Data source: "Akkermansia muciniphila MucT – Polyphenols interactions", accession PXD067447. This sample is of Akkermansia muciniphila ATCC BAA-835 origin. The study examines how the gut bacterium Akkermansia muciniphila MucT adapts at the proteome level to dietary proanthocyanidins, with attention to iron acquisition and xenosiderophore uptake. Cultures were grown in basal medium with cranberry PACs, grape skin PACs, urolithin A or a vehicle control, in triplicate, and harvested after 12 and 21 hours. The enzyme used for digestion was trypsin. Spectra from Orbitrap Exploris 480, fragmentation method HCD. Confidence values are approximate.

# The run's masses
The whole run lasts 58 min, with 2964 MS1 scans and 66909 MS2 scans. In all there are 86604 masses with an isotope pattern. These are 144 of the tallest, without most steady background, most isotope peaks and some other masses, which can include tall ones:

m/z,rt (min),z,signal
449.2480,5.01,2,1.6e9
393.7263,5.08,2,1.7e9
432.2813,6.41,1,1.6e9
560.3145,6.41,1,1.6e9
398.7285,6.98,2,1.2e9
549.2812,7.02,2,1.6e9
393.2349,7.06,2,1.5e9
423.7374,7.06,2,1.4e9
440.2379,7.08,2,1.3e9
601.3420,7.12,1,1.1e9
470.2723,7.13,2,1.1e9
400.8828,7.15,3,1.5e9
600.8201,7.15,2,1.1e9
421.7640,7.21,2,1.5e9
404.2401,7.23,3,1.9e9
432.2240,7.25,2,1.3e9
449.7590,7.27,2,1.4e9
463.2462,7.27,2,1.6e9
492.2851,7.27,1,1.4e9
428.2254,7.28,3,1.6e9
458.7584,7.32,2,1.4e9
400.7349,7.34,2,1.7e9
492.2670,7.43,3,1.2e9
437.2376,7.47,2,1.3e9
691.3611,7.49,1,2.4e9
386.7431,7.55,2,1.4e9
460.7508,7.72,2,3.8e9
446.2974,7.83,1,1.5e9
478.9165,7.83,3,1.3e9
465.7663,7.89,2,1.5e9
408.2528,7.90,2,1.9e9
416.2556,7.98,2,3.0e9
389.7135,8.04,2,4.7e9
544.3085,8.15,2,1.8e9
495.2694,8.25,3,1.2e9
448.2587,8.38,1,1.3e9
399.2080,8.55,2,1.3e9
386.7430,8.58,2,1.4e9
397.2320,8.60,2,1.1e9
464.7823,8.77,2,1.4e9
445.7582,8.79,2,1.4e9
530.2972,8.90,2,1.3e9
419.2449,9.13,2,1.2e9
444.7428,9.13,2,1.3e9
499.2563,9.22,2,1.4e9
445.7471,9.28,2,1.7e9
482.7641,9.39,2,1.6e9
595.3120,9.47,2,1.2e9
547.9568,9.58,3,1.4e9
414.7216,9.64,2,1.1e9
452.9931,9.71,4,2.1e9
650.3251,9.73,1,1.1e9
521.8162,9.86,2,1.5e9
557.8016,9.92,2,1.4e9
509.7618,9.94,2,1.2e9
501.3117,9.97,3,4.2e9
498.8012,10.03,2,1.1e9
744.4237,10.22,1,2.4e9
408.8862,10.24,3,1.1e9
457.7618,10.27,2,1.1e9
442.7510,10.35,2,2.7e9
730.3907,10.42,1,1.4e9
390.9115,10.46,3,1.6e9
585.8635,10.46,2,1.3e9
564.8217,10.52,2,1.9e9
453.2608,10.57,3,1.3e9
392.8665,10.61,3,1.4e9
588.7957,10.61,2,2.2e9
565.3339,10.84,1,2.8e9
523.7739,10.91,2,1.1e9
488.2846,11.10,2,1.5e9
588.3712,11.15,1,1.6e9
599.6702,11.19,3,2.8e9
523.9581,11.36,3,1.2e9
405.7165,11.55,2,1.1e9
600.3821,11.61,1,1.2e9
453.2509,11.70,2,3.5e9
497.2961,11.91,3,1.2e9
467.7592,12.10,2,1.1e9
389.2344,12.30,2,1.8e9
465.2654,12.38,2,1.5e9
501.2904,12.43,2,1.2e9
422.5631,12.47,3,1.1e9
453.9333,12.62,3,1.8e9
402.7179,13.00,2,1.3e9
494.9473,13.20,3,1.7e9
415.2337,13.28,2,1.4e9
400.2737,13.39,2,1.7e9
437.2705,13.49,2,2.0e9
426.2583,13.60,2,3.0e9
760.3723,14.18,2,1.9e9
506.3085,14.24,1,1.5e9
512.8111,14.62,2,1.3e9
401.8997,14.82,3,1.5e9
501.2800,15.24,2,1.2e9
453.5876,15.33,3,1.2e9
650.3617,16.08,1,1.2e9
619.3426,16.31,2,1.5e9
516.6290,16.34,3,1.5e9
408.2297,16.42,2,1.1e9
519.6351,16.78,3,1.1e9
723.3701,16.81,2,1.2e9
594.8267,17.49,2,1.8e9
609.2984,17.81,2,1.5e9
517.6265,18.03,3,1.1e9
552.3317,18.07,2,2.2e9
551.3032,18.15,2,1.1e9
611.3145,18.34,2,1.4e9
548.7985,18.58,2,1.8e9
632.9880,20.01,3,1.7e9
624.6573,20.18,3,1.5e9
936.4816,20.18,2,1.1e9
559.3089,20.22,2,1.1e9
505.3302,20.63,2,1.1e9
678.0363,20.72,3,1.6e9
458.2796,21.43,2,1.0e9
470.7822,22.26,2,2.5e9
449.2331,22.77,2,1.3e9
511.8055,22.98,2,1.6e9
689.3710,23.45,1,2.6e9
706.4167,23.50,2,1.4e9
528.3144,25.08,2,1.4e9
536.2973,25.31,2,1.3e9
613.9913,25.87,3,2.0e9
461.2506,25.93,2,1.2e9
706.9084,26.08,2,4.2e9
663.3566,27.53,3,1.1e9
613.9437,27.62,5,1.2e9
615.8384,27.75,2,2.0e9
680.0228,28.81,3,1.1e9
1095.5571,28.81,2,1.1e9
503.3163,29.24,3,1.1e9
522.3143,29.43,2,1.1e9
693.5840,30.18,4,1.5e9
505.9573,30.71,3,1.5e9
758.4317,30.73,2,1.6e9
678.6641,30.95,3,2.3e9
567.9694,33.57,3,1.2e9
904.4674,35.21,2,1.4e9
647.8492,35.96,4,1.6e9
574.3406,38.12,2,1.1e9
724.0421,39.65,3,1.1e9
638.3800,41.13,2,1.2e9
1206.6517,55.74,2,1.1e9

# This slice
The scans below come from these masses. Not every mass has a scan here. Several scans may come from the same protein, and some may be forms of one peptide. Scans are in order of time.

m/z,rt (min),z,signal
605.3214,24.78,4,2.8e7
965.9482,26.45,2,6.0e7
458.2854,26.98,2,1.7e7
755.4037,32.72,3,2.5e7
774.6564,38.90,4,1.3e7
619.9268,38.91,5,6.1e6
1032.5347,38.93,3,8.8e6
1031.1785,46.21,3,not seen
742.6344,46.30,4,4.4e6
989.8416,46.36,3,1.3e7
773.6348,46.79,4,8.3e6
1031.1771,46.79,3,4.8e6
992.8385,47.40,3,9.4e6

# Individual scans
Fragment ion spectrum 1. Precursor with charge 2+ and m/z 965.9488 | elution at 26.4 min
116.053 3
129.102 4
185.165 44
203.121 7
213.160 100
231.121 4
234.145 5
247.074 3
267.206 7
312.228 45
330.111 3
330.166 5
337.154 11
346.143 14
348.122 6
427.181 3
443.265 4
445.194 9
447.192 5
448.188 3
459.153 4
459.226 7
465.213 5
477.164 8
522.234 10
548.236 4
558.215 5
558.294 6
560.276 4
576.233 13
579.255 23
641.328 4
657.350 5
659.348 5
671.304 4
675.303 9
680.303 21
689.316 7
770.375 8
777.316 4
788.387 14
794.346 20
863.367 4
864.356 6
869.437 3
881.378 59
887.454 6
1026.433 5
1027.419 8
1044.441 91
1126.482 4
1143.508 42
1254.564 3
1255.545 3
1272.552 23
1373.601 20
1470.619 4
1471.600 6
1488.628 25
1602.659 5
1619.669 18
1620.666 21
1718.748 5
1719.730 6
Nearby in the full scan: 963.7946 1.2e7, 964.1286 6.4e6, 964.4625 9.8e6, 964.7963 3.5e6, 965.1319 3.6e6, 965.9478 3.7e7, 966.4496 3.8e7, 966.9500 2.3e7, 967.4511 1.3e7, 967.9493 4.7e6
Assignment: VLVMDTEVYSNTGGQCSK
Estimated confidence: 0.99
Could also be: none close
Annotated peaks: 213.160 b_2, 1044.441 y_10, 881.378 y_9, 312.228 b_3, 185.165 a_2, 1143.508 y_11, 1488.628 y_14, 1272.552 y_12, 579.255 y_6, 680.303 y_7, 1620.666 y_15+i, 794.346 y_8, 1373.601 y_13, 1619.669 y_15, 346.143 int VMD, 788.387 b_7, 337.154 y_3, 522.234 y_5, 445.194 int DTEV, 1027.419 y_10-NH3, 477.164 int MDTE, 770.375 b_7-H2O, 459.226 int LVMD, 1471.600 y_14-NH3, 864.356 y_9-NH3, 558.294 b_5, 348.122 int MDT, 887.454 b_8, 447.192 int VMDT, 465.213 y_4, 1718.748 y_16, 1026.433 y_10-H2O, 659.348 b_6, 330.166 int TEV, 234.145 y_2, 1126.482 y_11-NH3, 641.328 b_6-H2O, 777.316 y_8-NH3, 1470.619 y_14-H2O, 129.102 y_1-H2O, 443.265 b_4, 863.367 y_9-H2O, 330.111 int MDT-H2O, 247.074 int MD, 869.437 b_8-H2O, 448.188 y_4-NH3

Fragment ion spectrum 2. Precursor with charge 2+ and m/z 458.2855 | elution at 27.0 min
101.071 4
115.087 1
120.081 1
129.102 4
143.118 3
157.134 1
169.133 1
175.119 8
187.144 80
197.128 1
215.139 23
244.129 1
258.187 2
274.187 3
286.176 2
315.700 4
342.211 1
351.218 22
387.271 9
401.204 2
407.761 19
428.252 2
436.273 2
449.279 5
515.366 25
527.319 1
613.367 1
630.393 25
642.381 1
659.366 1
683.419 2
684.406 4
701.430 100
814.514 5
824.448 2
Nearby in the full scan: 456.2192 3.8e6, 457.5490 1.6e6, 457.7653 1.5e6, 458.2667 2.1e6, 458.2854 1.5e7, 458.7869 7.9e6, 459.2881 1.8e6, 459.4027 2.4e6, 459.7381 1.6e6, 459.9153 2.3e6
Assignment: TLADKLVR
Estimated confidence: 0.99
Could also be: none close
Annotated peaks: 701.430 y_6, 187.144 a_2, 630.393 y_5, 515.366 y_4, 215.139 b_2, 351.218 y_6^2, 407.761 y_7^2, 387.271 y_3, 175.119 y_1, 449.279 parent-H2O^2, 814.514 y_7, 315.700 y_5^2, 684.406 y_6-NH3, 274.187 y_2, 258.187 y_4^2, 286.176 b_3, 401.204 b_4, 428.252 int LADK, 683.419 y_6-H2O, 613.367 y_5-NH3, 642.381 b_6, 244.129 int DK, 342.211 y_6-H2O^2, 197.128 b_2-H2O

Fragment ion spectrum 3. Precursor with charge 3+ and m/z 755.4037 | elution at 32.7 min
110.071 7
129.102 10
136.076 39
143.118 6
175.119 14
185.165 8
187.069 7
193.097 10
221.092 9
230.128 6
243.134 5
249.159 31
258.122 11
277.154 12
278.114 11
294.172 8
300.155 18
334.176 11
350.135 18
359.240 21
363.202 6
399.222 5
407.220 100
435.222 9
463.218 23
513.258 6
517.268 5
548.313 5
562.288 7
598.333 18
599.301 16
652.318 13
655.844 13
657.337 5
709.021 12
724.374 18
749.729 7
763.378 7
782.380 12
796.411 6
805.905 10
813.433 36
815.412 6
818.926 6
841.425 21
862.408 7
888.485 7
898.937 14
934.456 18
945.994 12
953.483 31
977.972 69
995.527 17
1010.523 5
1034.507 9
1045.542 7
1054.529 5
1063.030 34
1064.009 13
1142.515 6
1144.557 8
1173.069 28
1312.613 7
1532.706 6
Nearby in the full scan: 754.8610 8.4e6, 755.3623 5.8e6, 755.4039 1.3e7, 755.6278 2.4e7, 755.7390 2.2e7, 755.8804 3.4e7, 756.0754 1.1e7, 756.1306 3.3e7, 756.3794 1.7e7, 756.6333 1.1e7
Assignment: AWVDSGRVLLYRYNPDLAR
Estimated confidence: 0.60
Could also be: none close
Annotated peaks: 136.076 immonium Y, 953.483 b_16^2, 359.240 y_3, 300.155 int DLA, 995.527 y_17-NH3^2, 175.119 y_1, 945.994 y_16-NH3^2, 258.122 b_2, 334.176 y_6-H2O^2, 1045.542 b_18^2, 888.485 y_15-NH3^2, 749.729 parent-NH3^3, 230.128 a_2

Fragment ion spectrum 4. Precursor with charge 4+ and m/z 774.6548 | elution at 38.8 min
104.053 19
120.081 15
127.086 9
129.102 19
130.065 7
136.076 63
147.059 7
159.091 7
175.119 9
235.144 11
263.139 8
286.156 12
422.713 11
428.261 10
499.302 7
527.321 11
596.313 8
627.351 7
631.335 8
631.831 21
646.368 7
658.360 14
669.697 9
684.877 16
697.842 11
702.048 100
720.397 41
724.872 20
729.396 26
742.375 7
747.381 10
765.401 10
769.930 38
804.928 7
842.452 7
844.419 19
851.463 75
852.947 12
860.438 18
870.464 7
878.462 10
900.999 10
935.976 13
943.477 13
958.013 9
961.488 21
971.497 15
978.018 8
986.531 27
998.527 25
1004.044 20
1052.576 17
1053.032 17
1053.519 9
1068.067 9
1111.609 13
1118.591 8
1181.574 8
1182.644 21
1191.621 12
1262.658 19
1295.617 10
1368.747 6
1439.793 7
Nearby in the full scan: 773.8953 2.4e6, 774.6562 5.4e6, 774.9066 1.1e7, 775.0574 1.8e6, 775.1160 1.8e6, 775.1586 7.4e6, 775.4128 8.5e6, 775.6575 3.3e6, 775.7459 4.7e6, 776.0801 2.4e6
Assignment: KDLGLMAMTYGNVYVASVALGAKDEHTLK
Estimated confidence: 0.99
Could also be: none close
Annotated peaks: 851.463 y_16^2, 136.076 immonium Y, 720.397 y_14^2, 769.930 y_15^2, 986.531 y_19^2, 729.396 b_7, 998.527 y_9, 1182.644 y_11, 961.488 b_9, 104.053 immonium M, 129.102 y_1-H2O, 860.438 b_8, 684.877 y_13^2, 658.360 b_6, 943.477 b_9-H2O, 1111.609 y_10, 527.321 b_5, 697.842 b_13^2, 235.144 int VY-CO, 900.999 y_17^2, 1295.617 b_12, 958.013 y_18^2, 1068.067 y_20^2, 1118.591 y_21^2, 263.139 int VY, 1181.574 b_11, 978.018 y_19-NH3^2, 1439.793 y_14, 627.351 y_5, 870.464 y_7, 742.375 y_6, 842.452 y_16-H2O^2, 1368.747 y_13

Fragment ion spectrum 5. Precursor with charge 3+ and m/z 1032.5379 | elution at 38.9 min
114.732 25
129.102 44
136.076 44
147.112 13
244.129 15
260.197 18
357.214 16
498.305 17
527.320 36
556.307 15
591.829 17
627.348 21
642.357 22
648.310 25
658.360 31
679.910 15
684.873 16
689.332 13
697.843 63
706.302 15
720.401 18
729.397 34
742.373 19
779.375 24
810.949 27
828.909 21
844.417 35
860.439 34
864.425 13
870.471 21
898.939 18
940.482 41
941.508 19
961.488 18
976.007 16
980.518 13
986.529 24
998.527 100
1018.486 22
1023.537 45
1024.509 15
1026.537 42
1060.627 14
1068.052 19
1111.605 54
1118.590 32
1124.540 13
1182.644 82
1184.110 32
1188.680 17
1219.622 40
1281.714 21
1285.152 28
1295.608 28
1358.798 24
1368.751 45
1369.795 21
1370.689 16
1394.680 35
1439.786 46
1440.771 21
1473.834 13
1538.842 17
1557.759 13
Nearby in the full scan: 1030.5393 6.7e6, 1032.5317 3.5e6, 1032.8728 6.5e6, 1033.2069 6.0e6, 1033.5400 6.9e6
The same neutral mass as scan 4, in a different charge state and at about the same time. Shared peaks include scan 4's y_11, y_13, y_13^2, y_14, y_14^2, y_19^2, y_20^2 and y_21^2.
Assignment: KDLGLMAMTYGNVYVASVALGAKDEHTLK
Estimated confidence: 0.99
Could also be: none close
Annotated peaks: 998.527 y_9, 1182.644 y_11, 697.843 b_13^2, 1111.605 y_10, 1439.786 y_14, 1368.751 y_13, 129.102 y_1-H2O, 136.076 immonium Y, 1026.537 parent-H2O^3, 1219.622 y_23^2, 527.320 b_5, 1394.680 b_13, 729.397 b_7, 860.439 b_8, 1118.590 y_21^2, 1184.110 y_22^2, 658.360 b_6, 1295.608 b_12, 1285.152 y_24^2, 648.310 b_12^2, 986.529 y_19^2, 779.375 b_14^2, 828.909 b_15^2, 627.348 y_5, 1281.714 y_12, 870.471 y_7, 941.508 y_8, 1068.052 y_20^2, 742.373 y_6, 898.939 b_17-H2O^2, 260.197 y_2, 961.488 b_9, 720.401 y_14^2, 1538.842 y_15, 498.305 y_4, 591.829 y_11^2, 357.214 b_3, 684.873 y_13^2, 556.307 y_10^2, 244.129 b_2, 147.112 y_1, 1124.540 b_10, 1557.759 b_14, 864.425 b_16^2, 980.518 y_9-H2O, 689.332 b_13-NH3^2

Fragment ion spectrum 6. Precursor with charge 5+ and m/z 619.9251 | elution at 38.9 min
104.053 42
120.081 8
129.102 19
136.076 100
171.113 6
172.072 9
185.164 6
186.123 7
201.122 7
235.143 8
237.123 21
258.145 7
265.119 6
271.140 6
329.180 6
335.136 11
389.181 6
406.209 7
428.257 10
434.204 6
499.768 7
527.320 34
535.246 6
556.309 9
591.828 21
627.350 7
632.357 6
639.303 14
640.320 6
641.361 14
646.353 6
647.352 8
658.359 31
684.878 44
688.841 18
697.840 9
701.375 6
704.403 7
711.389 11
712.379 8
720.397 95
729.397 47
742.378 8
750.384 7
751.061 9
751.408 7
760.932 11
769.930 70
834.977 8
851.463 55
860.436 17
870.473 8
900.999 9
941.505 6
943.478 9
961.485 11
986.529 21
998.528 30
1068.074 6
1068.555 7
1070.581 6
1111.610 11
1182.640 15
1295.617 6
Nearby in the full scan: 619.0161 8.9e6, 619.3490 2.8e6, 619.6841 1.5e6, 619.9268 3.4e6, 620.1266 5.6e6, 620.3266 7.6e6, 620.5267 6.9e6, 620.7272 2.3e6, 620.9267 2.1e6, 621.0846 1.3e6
Same neutral mass as scan 4, at another charge and at about the same time. Shared peaks include scan 4's y_10, y_11, y_13^2, y_14^2, y_15^2, y_16^2, y_17^2 and y_19^2.
Assignment: KDLGLMAMTYGNVYVASVALGAKDEHTLK
Estimated confidence: 0.99
Could also be: none close
Annotated peaks: 136.076 immonium Y, 720.397 y_14^2, 769.930 y_15^2, 851.463 y_16^2, 729.397 b_7, 684.878 y_13^2, 104.053 immonium M, 527.320 b_5, 658.359 b_6, 998.528 y_9, 237.123 int TY-CO, 986.529 y_19^2, 591.828 y_11^2, 129.102 y_1-H2O, 688.841 b_13-H2O^2, 860.436 b_8, 1182.640 y_11, 639.303 b_12-H2O^2, 641.361 y_12^2, 335.136 int YGN, 961.485 b_9, 760.932 y_15-H2O^2, 1111.610 y_10, 711.389 b_7-H2O, 697.840 b_13^2, 943.478 b_9-H2O, 556.309 y_10^2, 172.072 int GN, 900.999 y_17^2, 712.379 y_20^3, 870.473 y_7, 742.378 y_6, 627.350 y_5, 499.768 y_9^2, 258.145 int VAS, 434.204 int YGNV, 1295.617 b_12, 632.357 y_12-H2O^2, 329.180 int ASVA, 271.140 int GNV, 941.505 y_8, 265.119 int TY, 171.113 int LG

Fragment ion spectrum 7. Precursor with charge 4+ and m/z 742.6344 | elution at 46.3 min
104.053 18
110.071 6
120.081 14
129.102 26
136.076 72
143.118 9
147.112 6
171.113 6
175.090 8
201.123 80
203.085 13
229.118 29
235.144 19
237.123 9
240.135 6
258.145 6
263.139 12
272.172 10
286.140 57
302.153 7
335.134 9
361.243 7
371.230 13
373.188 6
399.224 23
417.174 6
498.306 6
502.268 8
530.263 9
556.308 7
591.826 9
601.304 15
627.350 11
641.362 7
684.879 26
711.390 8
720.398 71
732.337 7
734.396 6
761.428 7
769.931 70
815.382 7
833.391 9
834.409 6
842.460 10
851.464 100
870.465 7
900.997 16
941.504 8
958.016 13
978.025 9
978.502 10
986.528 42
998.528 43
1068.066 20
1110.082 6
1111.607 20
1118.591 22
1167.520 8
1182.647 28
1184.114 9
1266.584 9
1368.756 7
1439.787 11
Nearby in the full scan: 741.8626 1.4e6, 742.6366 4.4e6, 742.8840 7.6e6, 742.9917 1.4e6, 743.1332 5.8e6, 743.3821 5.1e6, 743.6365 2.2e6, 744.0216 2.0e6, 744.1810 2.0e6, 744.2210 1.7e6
Relative to scan 6, this peptide measures about 128.08 Da lighter. Recurring here: that scan's y_11^2, y_12^2, y_13^2, y_14^2, y_15^2, y_16^2, y_17^2 and y_19^2. Moved by the same mass: that scan's b_7 to 601.304 (b_6 here), b_9 to 833.391 (b_8 here), b_12 to 1167.520 (b_11 here).
Assignment: DLGLMAMTYGNVYVASVALGAKDEHTLK
Estimated confidence: 0.90
Could also be: none close
Annotated peaks: 851.464 y_16^2, 201.123 a_2, 136.076 immonium Y, 720.398 y_14^2, 769.931 y_15^2, 286.140 b_3, 998.528 y_9, 986.528 y_19^2, 229.118 b_2, 1182.647 y_11, 684.879 y_13^2, 129.102 y_1-H2O, 399.224 b_4, 1118.591 y_21^2, 1111.607 y_10, 1068.066 y_20^2, 235.144 int VY-CO, 104.053 immonium M, 900.997 y_17^2, 601.304 b_6, 371.230 a_4, 958.016 y_18^2, 203.085 int MA, 263.139 int VY, 627.350 y_5, 1439.787 y_14, 842.460 y_16-H2O^2, 833.391 b_8, 591.826 y_11^2, 530.263 b_5, 1266.584 b_12, 1184.114 y_22^2, 143.118 int LG-CO, 335.134 int YGN, 978.025 y_19-NH3^2, 941.504 y_8, 502.268 a_5, 175.090 int MA-CO, 711.390 y_14-H2O^2, 1167.520 b_11, 641.362 y_12^2, 1368.756 y_13, 815.382 b_8-H2O, 870.465 y_7, 302.153 int GLM, 361.243 y_3, 556.308 y_10^2, 732.337 b_7, 373.188 int GLMA, 110.071 immonium H, 171.113 int LG, 498.306 y_4, 258.145 a_3, 1110.082 y_21-NH3^2, 147.112 y_1

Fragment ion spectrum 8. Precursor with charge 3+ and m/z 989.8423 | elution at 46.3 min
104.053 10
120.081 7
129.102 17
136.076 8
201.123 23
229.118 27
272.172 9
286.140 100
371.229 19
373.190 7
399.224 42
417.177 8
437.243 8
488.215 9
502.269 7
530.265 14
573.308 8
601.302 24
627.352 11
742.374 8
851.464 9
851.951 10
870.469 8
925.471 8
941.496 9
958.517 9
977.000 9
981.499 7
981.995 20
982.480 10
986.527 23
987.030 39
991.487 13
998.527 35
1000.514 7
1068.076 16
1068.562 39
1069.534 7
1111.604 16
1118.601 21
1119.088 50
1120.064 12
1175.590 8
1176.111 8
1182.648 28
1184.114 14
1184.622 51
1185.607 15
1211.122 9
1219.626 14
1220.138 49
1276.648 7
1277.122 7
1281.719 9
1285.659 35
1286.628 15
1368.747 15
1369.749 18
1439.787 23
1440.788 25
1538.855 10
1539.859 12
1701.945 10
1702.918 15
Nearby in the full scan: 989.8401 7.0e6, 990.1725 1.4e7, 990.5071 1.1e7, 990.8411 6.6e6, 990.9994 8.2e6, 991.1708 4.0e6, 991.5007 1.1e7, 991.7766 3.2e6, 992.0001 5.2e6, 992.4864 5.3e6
The same neutral mass as scan 7, at another charge and at about the same time. Recurring here: that scan's y_9, y_10, y_11, y_13, y_14, y_16^2, y_19^2 and y_22^2.
Assignment: DLGLMAMTYGNVYVASVALGAKDEHTLK
Estimated confidence: 0.99
Could also be: none close
Annotated peaks: 286.140 b_3, 399.224 b_4, 987.030 y_19^2+i, 998.527 y_9, 1182.648 y_11, 229.118 b_2, 1440.788 y_14+i, 601.302 b_6, 1439.787 y_14, 201.123 a_2, 986.527 y_19^2, 371.229 a_4, 1369.749 y_13+i, 129.102 y_1-H2O, 1111.604 y_10, 1368.747 y_13, 1219.626 y_23^2, 1184.114 y_22^2, 530.265 b_5, 1539.859 y_15+i, 627.352 y_5, 1538.855 y_15, 104.053 immonium M, 851.464 y_16^2, 1211.122 y_23-NH3^2, 1281.719 y_12, 742.374 y_6, 870.469 y_7, 136.076 immonium Y, 1175.590 y_22-NH3^2, 573.308 a_6, 373.190 int GLMA, 981.499 y_9-NH3, 502.269 a_5

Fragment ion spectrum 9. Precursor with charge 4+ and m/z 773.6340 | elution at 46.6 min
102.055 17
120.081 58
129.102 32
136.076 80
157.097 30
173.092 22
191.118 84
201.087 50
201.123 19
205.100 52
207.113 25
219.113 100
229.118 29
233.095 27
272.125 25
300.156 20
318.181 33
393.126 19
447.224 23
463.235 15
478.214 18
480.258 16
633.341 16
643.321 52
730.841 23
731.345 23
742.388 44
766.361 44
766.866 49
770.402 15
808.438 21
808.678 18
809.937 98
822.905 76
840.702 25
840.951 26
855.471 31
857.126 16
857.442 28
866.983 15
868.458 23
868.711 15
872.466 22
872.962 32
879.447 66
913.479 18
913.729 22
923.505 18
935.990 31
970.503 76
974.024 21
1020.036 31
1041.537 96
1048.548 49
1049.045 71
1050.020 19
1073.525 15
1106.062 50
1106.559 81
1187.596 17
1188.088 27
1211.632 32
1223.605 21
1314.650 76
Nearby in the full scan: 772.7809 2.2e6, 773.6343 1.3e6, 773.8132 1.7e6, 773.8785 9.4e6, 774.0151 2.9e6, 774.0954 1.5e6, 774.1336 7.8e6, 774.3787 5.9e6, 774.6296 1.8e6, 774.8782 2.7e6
Assignment: AFVEAEAYDGPALIIAYSHCISHGINMAK
Estimated confidence: 0.50
Could also be: AFVEAEAYDGPAIIIAYSHCISHGINMAK (0.50)
Leucine and isoleucine cannot be told apart here.
Annotated peaks (best match): 219.113 b_2, 191.118 a_2, 1106.559 y_21^2+i, 136.076 immonium Y, 822.905 y_15^2, 970.503 y_9, 1314.650 y_25-NH3^2, 1049.045 y_20^2+i, 879.447 y_16^2, 120.081 immonium F, 1106.062 y_21^2, 201.087 int EA, 1048.548 y_20^2, 766.866 y_14^2+i, 766.361 y_14^2, 318.181 b_3, 129.102 y_1-H2O, 1020.036 y_19^2, 935.990 y_17^2, 229.118 int VE, 857.442 y_8, 1188.088 y_22^2+i, 272.125 int AEA, 447.224 b_4, 731.345 y_13^2+i, 730.841 y_13^2, 173.092 int EA-CO, 300.156 int VEA, 201.123 y_2-NH3, 1187.596 y_22^2, 102.055 immonium E, 633.341 y_6, 1073.525 y_10, 770.402 y_7, 463.235 y_4
Likely co-fragmented peptide: TMCGLADLVYFSAR (2+, m/z 773.88): 233.095 b_2, 393.126 b_4, 480.258 y_4, 643.321 y_5, 742.388 y_6, 855.471 y_7, 1041.537 y_9

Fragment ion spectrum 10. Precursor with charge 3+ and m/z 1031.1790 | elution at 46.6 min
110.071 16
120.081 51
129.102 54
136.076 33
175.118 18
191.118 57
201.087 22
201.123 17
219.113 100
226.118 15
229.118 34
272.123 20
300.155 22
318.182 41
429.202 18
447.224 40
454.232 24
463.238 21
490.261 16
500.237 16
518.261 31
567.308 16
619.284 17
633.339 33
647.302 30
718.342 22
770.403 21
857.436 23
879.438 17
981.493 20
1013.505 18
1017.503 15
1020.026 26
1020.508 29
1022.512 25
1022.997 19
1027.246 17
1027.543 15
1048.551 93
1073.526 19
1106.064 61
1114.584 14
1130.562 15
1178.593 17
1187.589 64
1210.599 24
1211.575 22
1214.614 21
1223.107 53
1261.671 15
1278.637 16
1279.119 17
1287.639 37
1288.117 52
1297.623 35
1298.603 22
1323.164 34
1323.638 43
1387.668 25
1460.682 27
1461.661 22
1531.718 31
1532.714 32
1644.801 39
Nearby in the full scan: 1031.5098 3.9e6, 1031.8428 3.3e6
Assignment: AFVEAEAYDGPALIIAYSHCISHGINMAK
Estimated confidence: 0.45
Could also be: AFVEAEAYDGPAIIIAYSHCISHGINMAK (0.45)
Leucine and isoleucine cannot be told apart here.
Annotated peaks (best match): 219.113 b_2, 1048.551 y_20^2, 1187.589 y_22^2, 1106.064 y_21^2, 191.118 a_2, 129.102 y_1-H2O, 1223.107 y_23^2, 120.081 immonium F, 318.182 b_3, 447.224 b_4, 1644.801 y_15, 1287.639 y_24^2, 1297.623 y_12, 229.118 int VE, 1323.164 y_25^2, 633.339 y_6, 136.076 immonium Y, 1532.714 y_14+i, 1531.718 y_14, 518.261 b_5, 647.302 b_6, 1460.682 y_13, 1020.026 y_19^2, 1387.668 y_26^2, 1210.599 y_11, 857.436 y_8, 300.155 int VEA, 718.342 b_7, 201.087 int EA, 1214.614 y_23-NH3^2, 463.238 y_4, 770.403 y_7, 272.123 int AEA, 1073.526 y_10, 429.202 int VEAE, 1178.593 y_22-H2O^2, 201.123 y_2-NH3, 879.438 y_16^2, 1279.119 y_24-NH3^2, 110.071 immonium H, 1278.637 y_24-H2O^2, 226.118 int GPA

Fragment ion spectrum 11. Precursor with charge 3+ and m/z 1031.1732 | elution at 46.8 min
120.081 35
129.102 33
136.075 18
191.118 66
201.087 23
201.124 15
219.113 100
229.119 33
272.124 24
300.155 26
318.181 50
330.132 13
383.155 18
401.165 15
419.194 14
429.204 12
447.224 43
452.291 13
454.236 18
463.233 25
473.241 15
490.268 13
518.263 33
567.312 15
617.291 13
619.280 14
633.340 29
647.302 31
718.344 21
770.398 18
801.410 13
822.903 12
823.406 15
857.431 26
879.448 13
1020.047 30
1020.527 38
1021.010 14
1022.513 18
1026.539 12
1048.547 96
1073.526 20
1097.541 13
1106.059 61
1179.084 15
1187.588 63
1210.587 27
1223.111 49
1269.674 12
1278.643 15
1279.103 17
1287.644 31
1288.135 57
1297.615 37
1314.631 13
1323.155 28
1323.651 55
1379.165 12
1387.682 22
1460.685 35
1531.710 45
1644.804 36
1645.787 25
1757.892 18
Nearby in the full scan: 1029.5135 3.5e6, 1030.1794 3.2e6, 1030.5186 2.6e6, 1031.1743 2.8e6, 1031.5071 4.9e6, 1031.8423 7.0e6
Assignment: AFVEAEAYDGPALIIAYSHCISHGINMAK
Estimated confidence: 0.50
Could also be: AFVEAEAYDGPAIIIAYSHCISHGINMAK (0.50)
Leucine and isoleucine cannot be told apart here.
Annotated peaks (best match): 219.113 b_2, 1048.547 y_20^2, 191.118 a_2, 1187.588 y_22^2, 1106.059 y_21^2, 1288.135 y_24^2+i, 1323.651 y_25^2+i, 318.181 b_3, 1223.111 y_23^2, 1531.710 y_14, 447.224 b_4, 1297.615 y_12, 1644.804 y_15, 120.081 immonium F, 1460.685 y_13, 129.102 y_1-H2O, 518.263 b_5, 229.119 int VE, 647.302 b_6, 1287.644 y_24^2, 1020.047 y_19^2, 633.340 y_6, 1323.155 y_25^2, 1210.587 y_11, 300.155 int VEA, 857.431 y_8, 463.233 y_4, 272.124 int AEA, 201.087 int EA, 1387.682 y_26^2, 718.344 b_7, 1073.526 y_10, 770.398 y_7, 1757.892 y_16, 136.075 immonium Y, 1279.103 y_24-NH3^2, 201.124 y_2-NH3, 1179.084 y_22-NH3^2, 1278.643 y_24-H2O^2, 823.406 y_15^2+i, 401.165 int EAEA, 1314.631 y_25-NH3^2, 490.268 a_5, 1097.541 y_21-NH3^2, 330.132 int EAE, 879.448 y_16^2, 1379.165 y_26-NH3^2, 822.903 y_15^2

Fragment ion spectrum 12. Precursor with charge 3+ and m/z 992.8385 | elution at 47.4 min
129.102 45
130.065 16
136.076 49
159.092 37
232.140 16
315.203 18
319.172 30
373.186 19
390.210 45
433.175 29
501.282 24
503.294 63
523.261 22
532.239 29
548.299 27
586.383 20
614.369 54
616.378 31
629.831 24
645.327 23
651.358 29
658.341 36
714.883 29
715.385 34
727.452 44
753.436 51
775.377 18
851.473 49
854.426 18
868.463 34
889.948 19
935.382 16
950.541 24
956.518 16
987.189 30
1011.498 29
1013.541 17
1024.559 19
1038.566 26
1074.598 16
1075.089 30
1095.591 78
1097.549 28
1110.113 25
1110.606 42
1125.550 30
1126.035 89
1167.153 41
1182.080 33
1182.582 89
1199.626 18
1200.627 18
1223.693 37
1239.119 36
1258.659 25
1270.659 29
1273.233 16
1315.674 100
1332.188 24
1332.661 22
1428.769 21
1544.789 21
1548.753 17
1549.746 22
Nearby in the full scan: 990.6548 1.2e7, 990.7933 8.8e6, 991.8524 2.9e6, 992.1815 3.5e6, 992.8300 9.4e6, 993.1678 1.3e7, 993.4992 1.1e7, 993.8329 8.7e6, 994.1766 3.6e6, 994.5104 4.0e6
Assignment: KSVWILGGDGWAYDIGYGGLDHILASGR
Estimated confidence: 0.99
Could also be: none close
Annotated peaks: 1315.674 y_13, 1182.582 y_23^2+i, 1095.591 y_11, 503.294 y_5, 614.369 b_5, 753.436 y_7, 136.076 immonium Y, 390.210 y_4, 727.452 b_6, 159.092 immonium W, 658.341 y_13^2, 715.385 y_14^2+i, 868.463 y_8, 1182.080 y_23^2, 616.378 y_6, 319.172 y_3, 1270.659 b_12, 714.883 y_14^2, 548.299 y_11^2, 1038.566 y_10, 1258.659 y_12, 629.831 y_12^2, 501.282 b_4, 1549.746 b_14+i, 1428.769 y_14, 373.186 y_4-NH3, 1200.627 b_11+i, 1199.626 b_11, 315.203 b_3, 1013.541 b_10, 1548.753 b_14, 956.518 b_9, 232.140 y_2
Likely co-fragmented peptide: ATMEVILATKIEGLGAEADLVTVKAGYGR (3+, m/z 992.88): 433.175 b_4, 523.261 y_5, 645.327 b_6, 651.358 y_6, 851.473 y_8, 950.541 y_9

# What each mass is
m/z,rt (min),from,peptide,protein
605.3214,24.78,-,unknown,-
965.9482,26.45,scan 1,VLVMDTEVYSNTGGQCSK,Pyruvate flavodoxin/ferredoxin oxidoreductase domain protein (B2UQ98)
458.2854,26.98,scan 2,TLADKLVR,Pyruvate flavodoxin/ferredoxin oxidoreductase domain protein (B2UQ98)
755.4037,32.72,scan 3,AWVDSGRVLLYRYNPDLAR (uncertain),"Pyruvate flavodoxin/ferredoxin oxidoreductase domain protein (B2UQ98), if the peptide is right"
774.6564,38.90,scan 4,KDLGLMAMTYGNVYVASVALGAKDEHTLK,Pyruvate flavodoxin/ferredoxin oxidoreductase domain protein (B2UQ98)
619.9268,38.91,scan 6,KDLGLMAMTYGNVYVASVALGAKDEHTLK,Pyruvate flavodoxin/ferredoxin oxidoreductase domain protein (B2UQ98)
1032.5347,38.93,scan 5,KDLGLMAMTYGNVYVASVALGAKDEHTLK,Pyruvate flavodoxin/ferredoxin oxidoreductase domain protein (B2UQ98)
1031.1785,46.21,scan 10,AFVEAEAYDGPALIIAYSHCISHGINMAK (I or L uncertain),Pyruvate flavodoxin/ferredoxin oxidoreductase domain protein (B2UQ98)
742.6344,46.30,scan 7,DLGLMAMTYGNVYVASVALGAKDEHTLK,Pyruvate flavodoxin/ferredoxin oxidoreductase domain protein (B2UQ98)
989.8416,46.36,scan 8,DLGLMAMTYGNVYVASVALGAKDEHTLK,Pyruvate flavodoxin/ferredoxin oxidoreductase domain protein (B2UQ98)
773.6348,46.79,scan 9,AFVEAEAYDGPALIIAYSHCISHGINMAK (I or L uncertain),Pyruvate flavodoxin/ferredoxin oxidoreductase domain protein (B2UQ98)
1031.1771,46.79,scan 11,AFVEAEAYDGPALIIAYSHCISHGINMAK (I or L uncertain),Pyruvate flavodoxin/ferredoxin oxidoreductase domain protein (B2UQ98)
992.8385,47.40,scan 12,KSVWILGGDGWAYDIGYGGLDHILASGR,Pyruvate flavodoxin/ferredoxin oxidoreductase domain protein (B2UQ98)

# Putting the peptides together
- Scans 1, 2, 4, 5, 6, 7, 8, 9, 10, 11 and 12: 6 peptides of Pyruvate flavodoxin/ferredoxin oxidoreductase domain protein (Amuc_0799, B2UQ98). These scans cover residues 965-1000, 1004-1021 and 1041-1098 of its 1192 residues. Scan 3 may belong here too.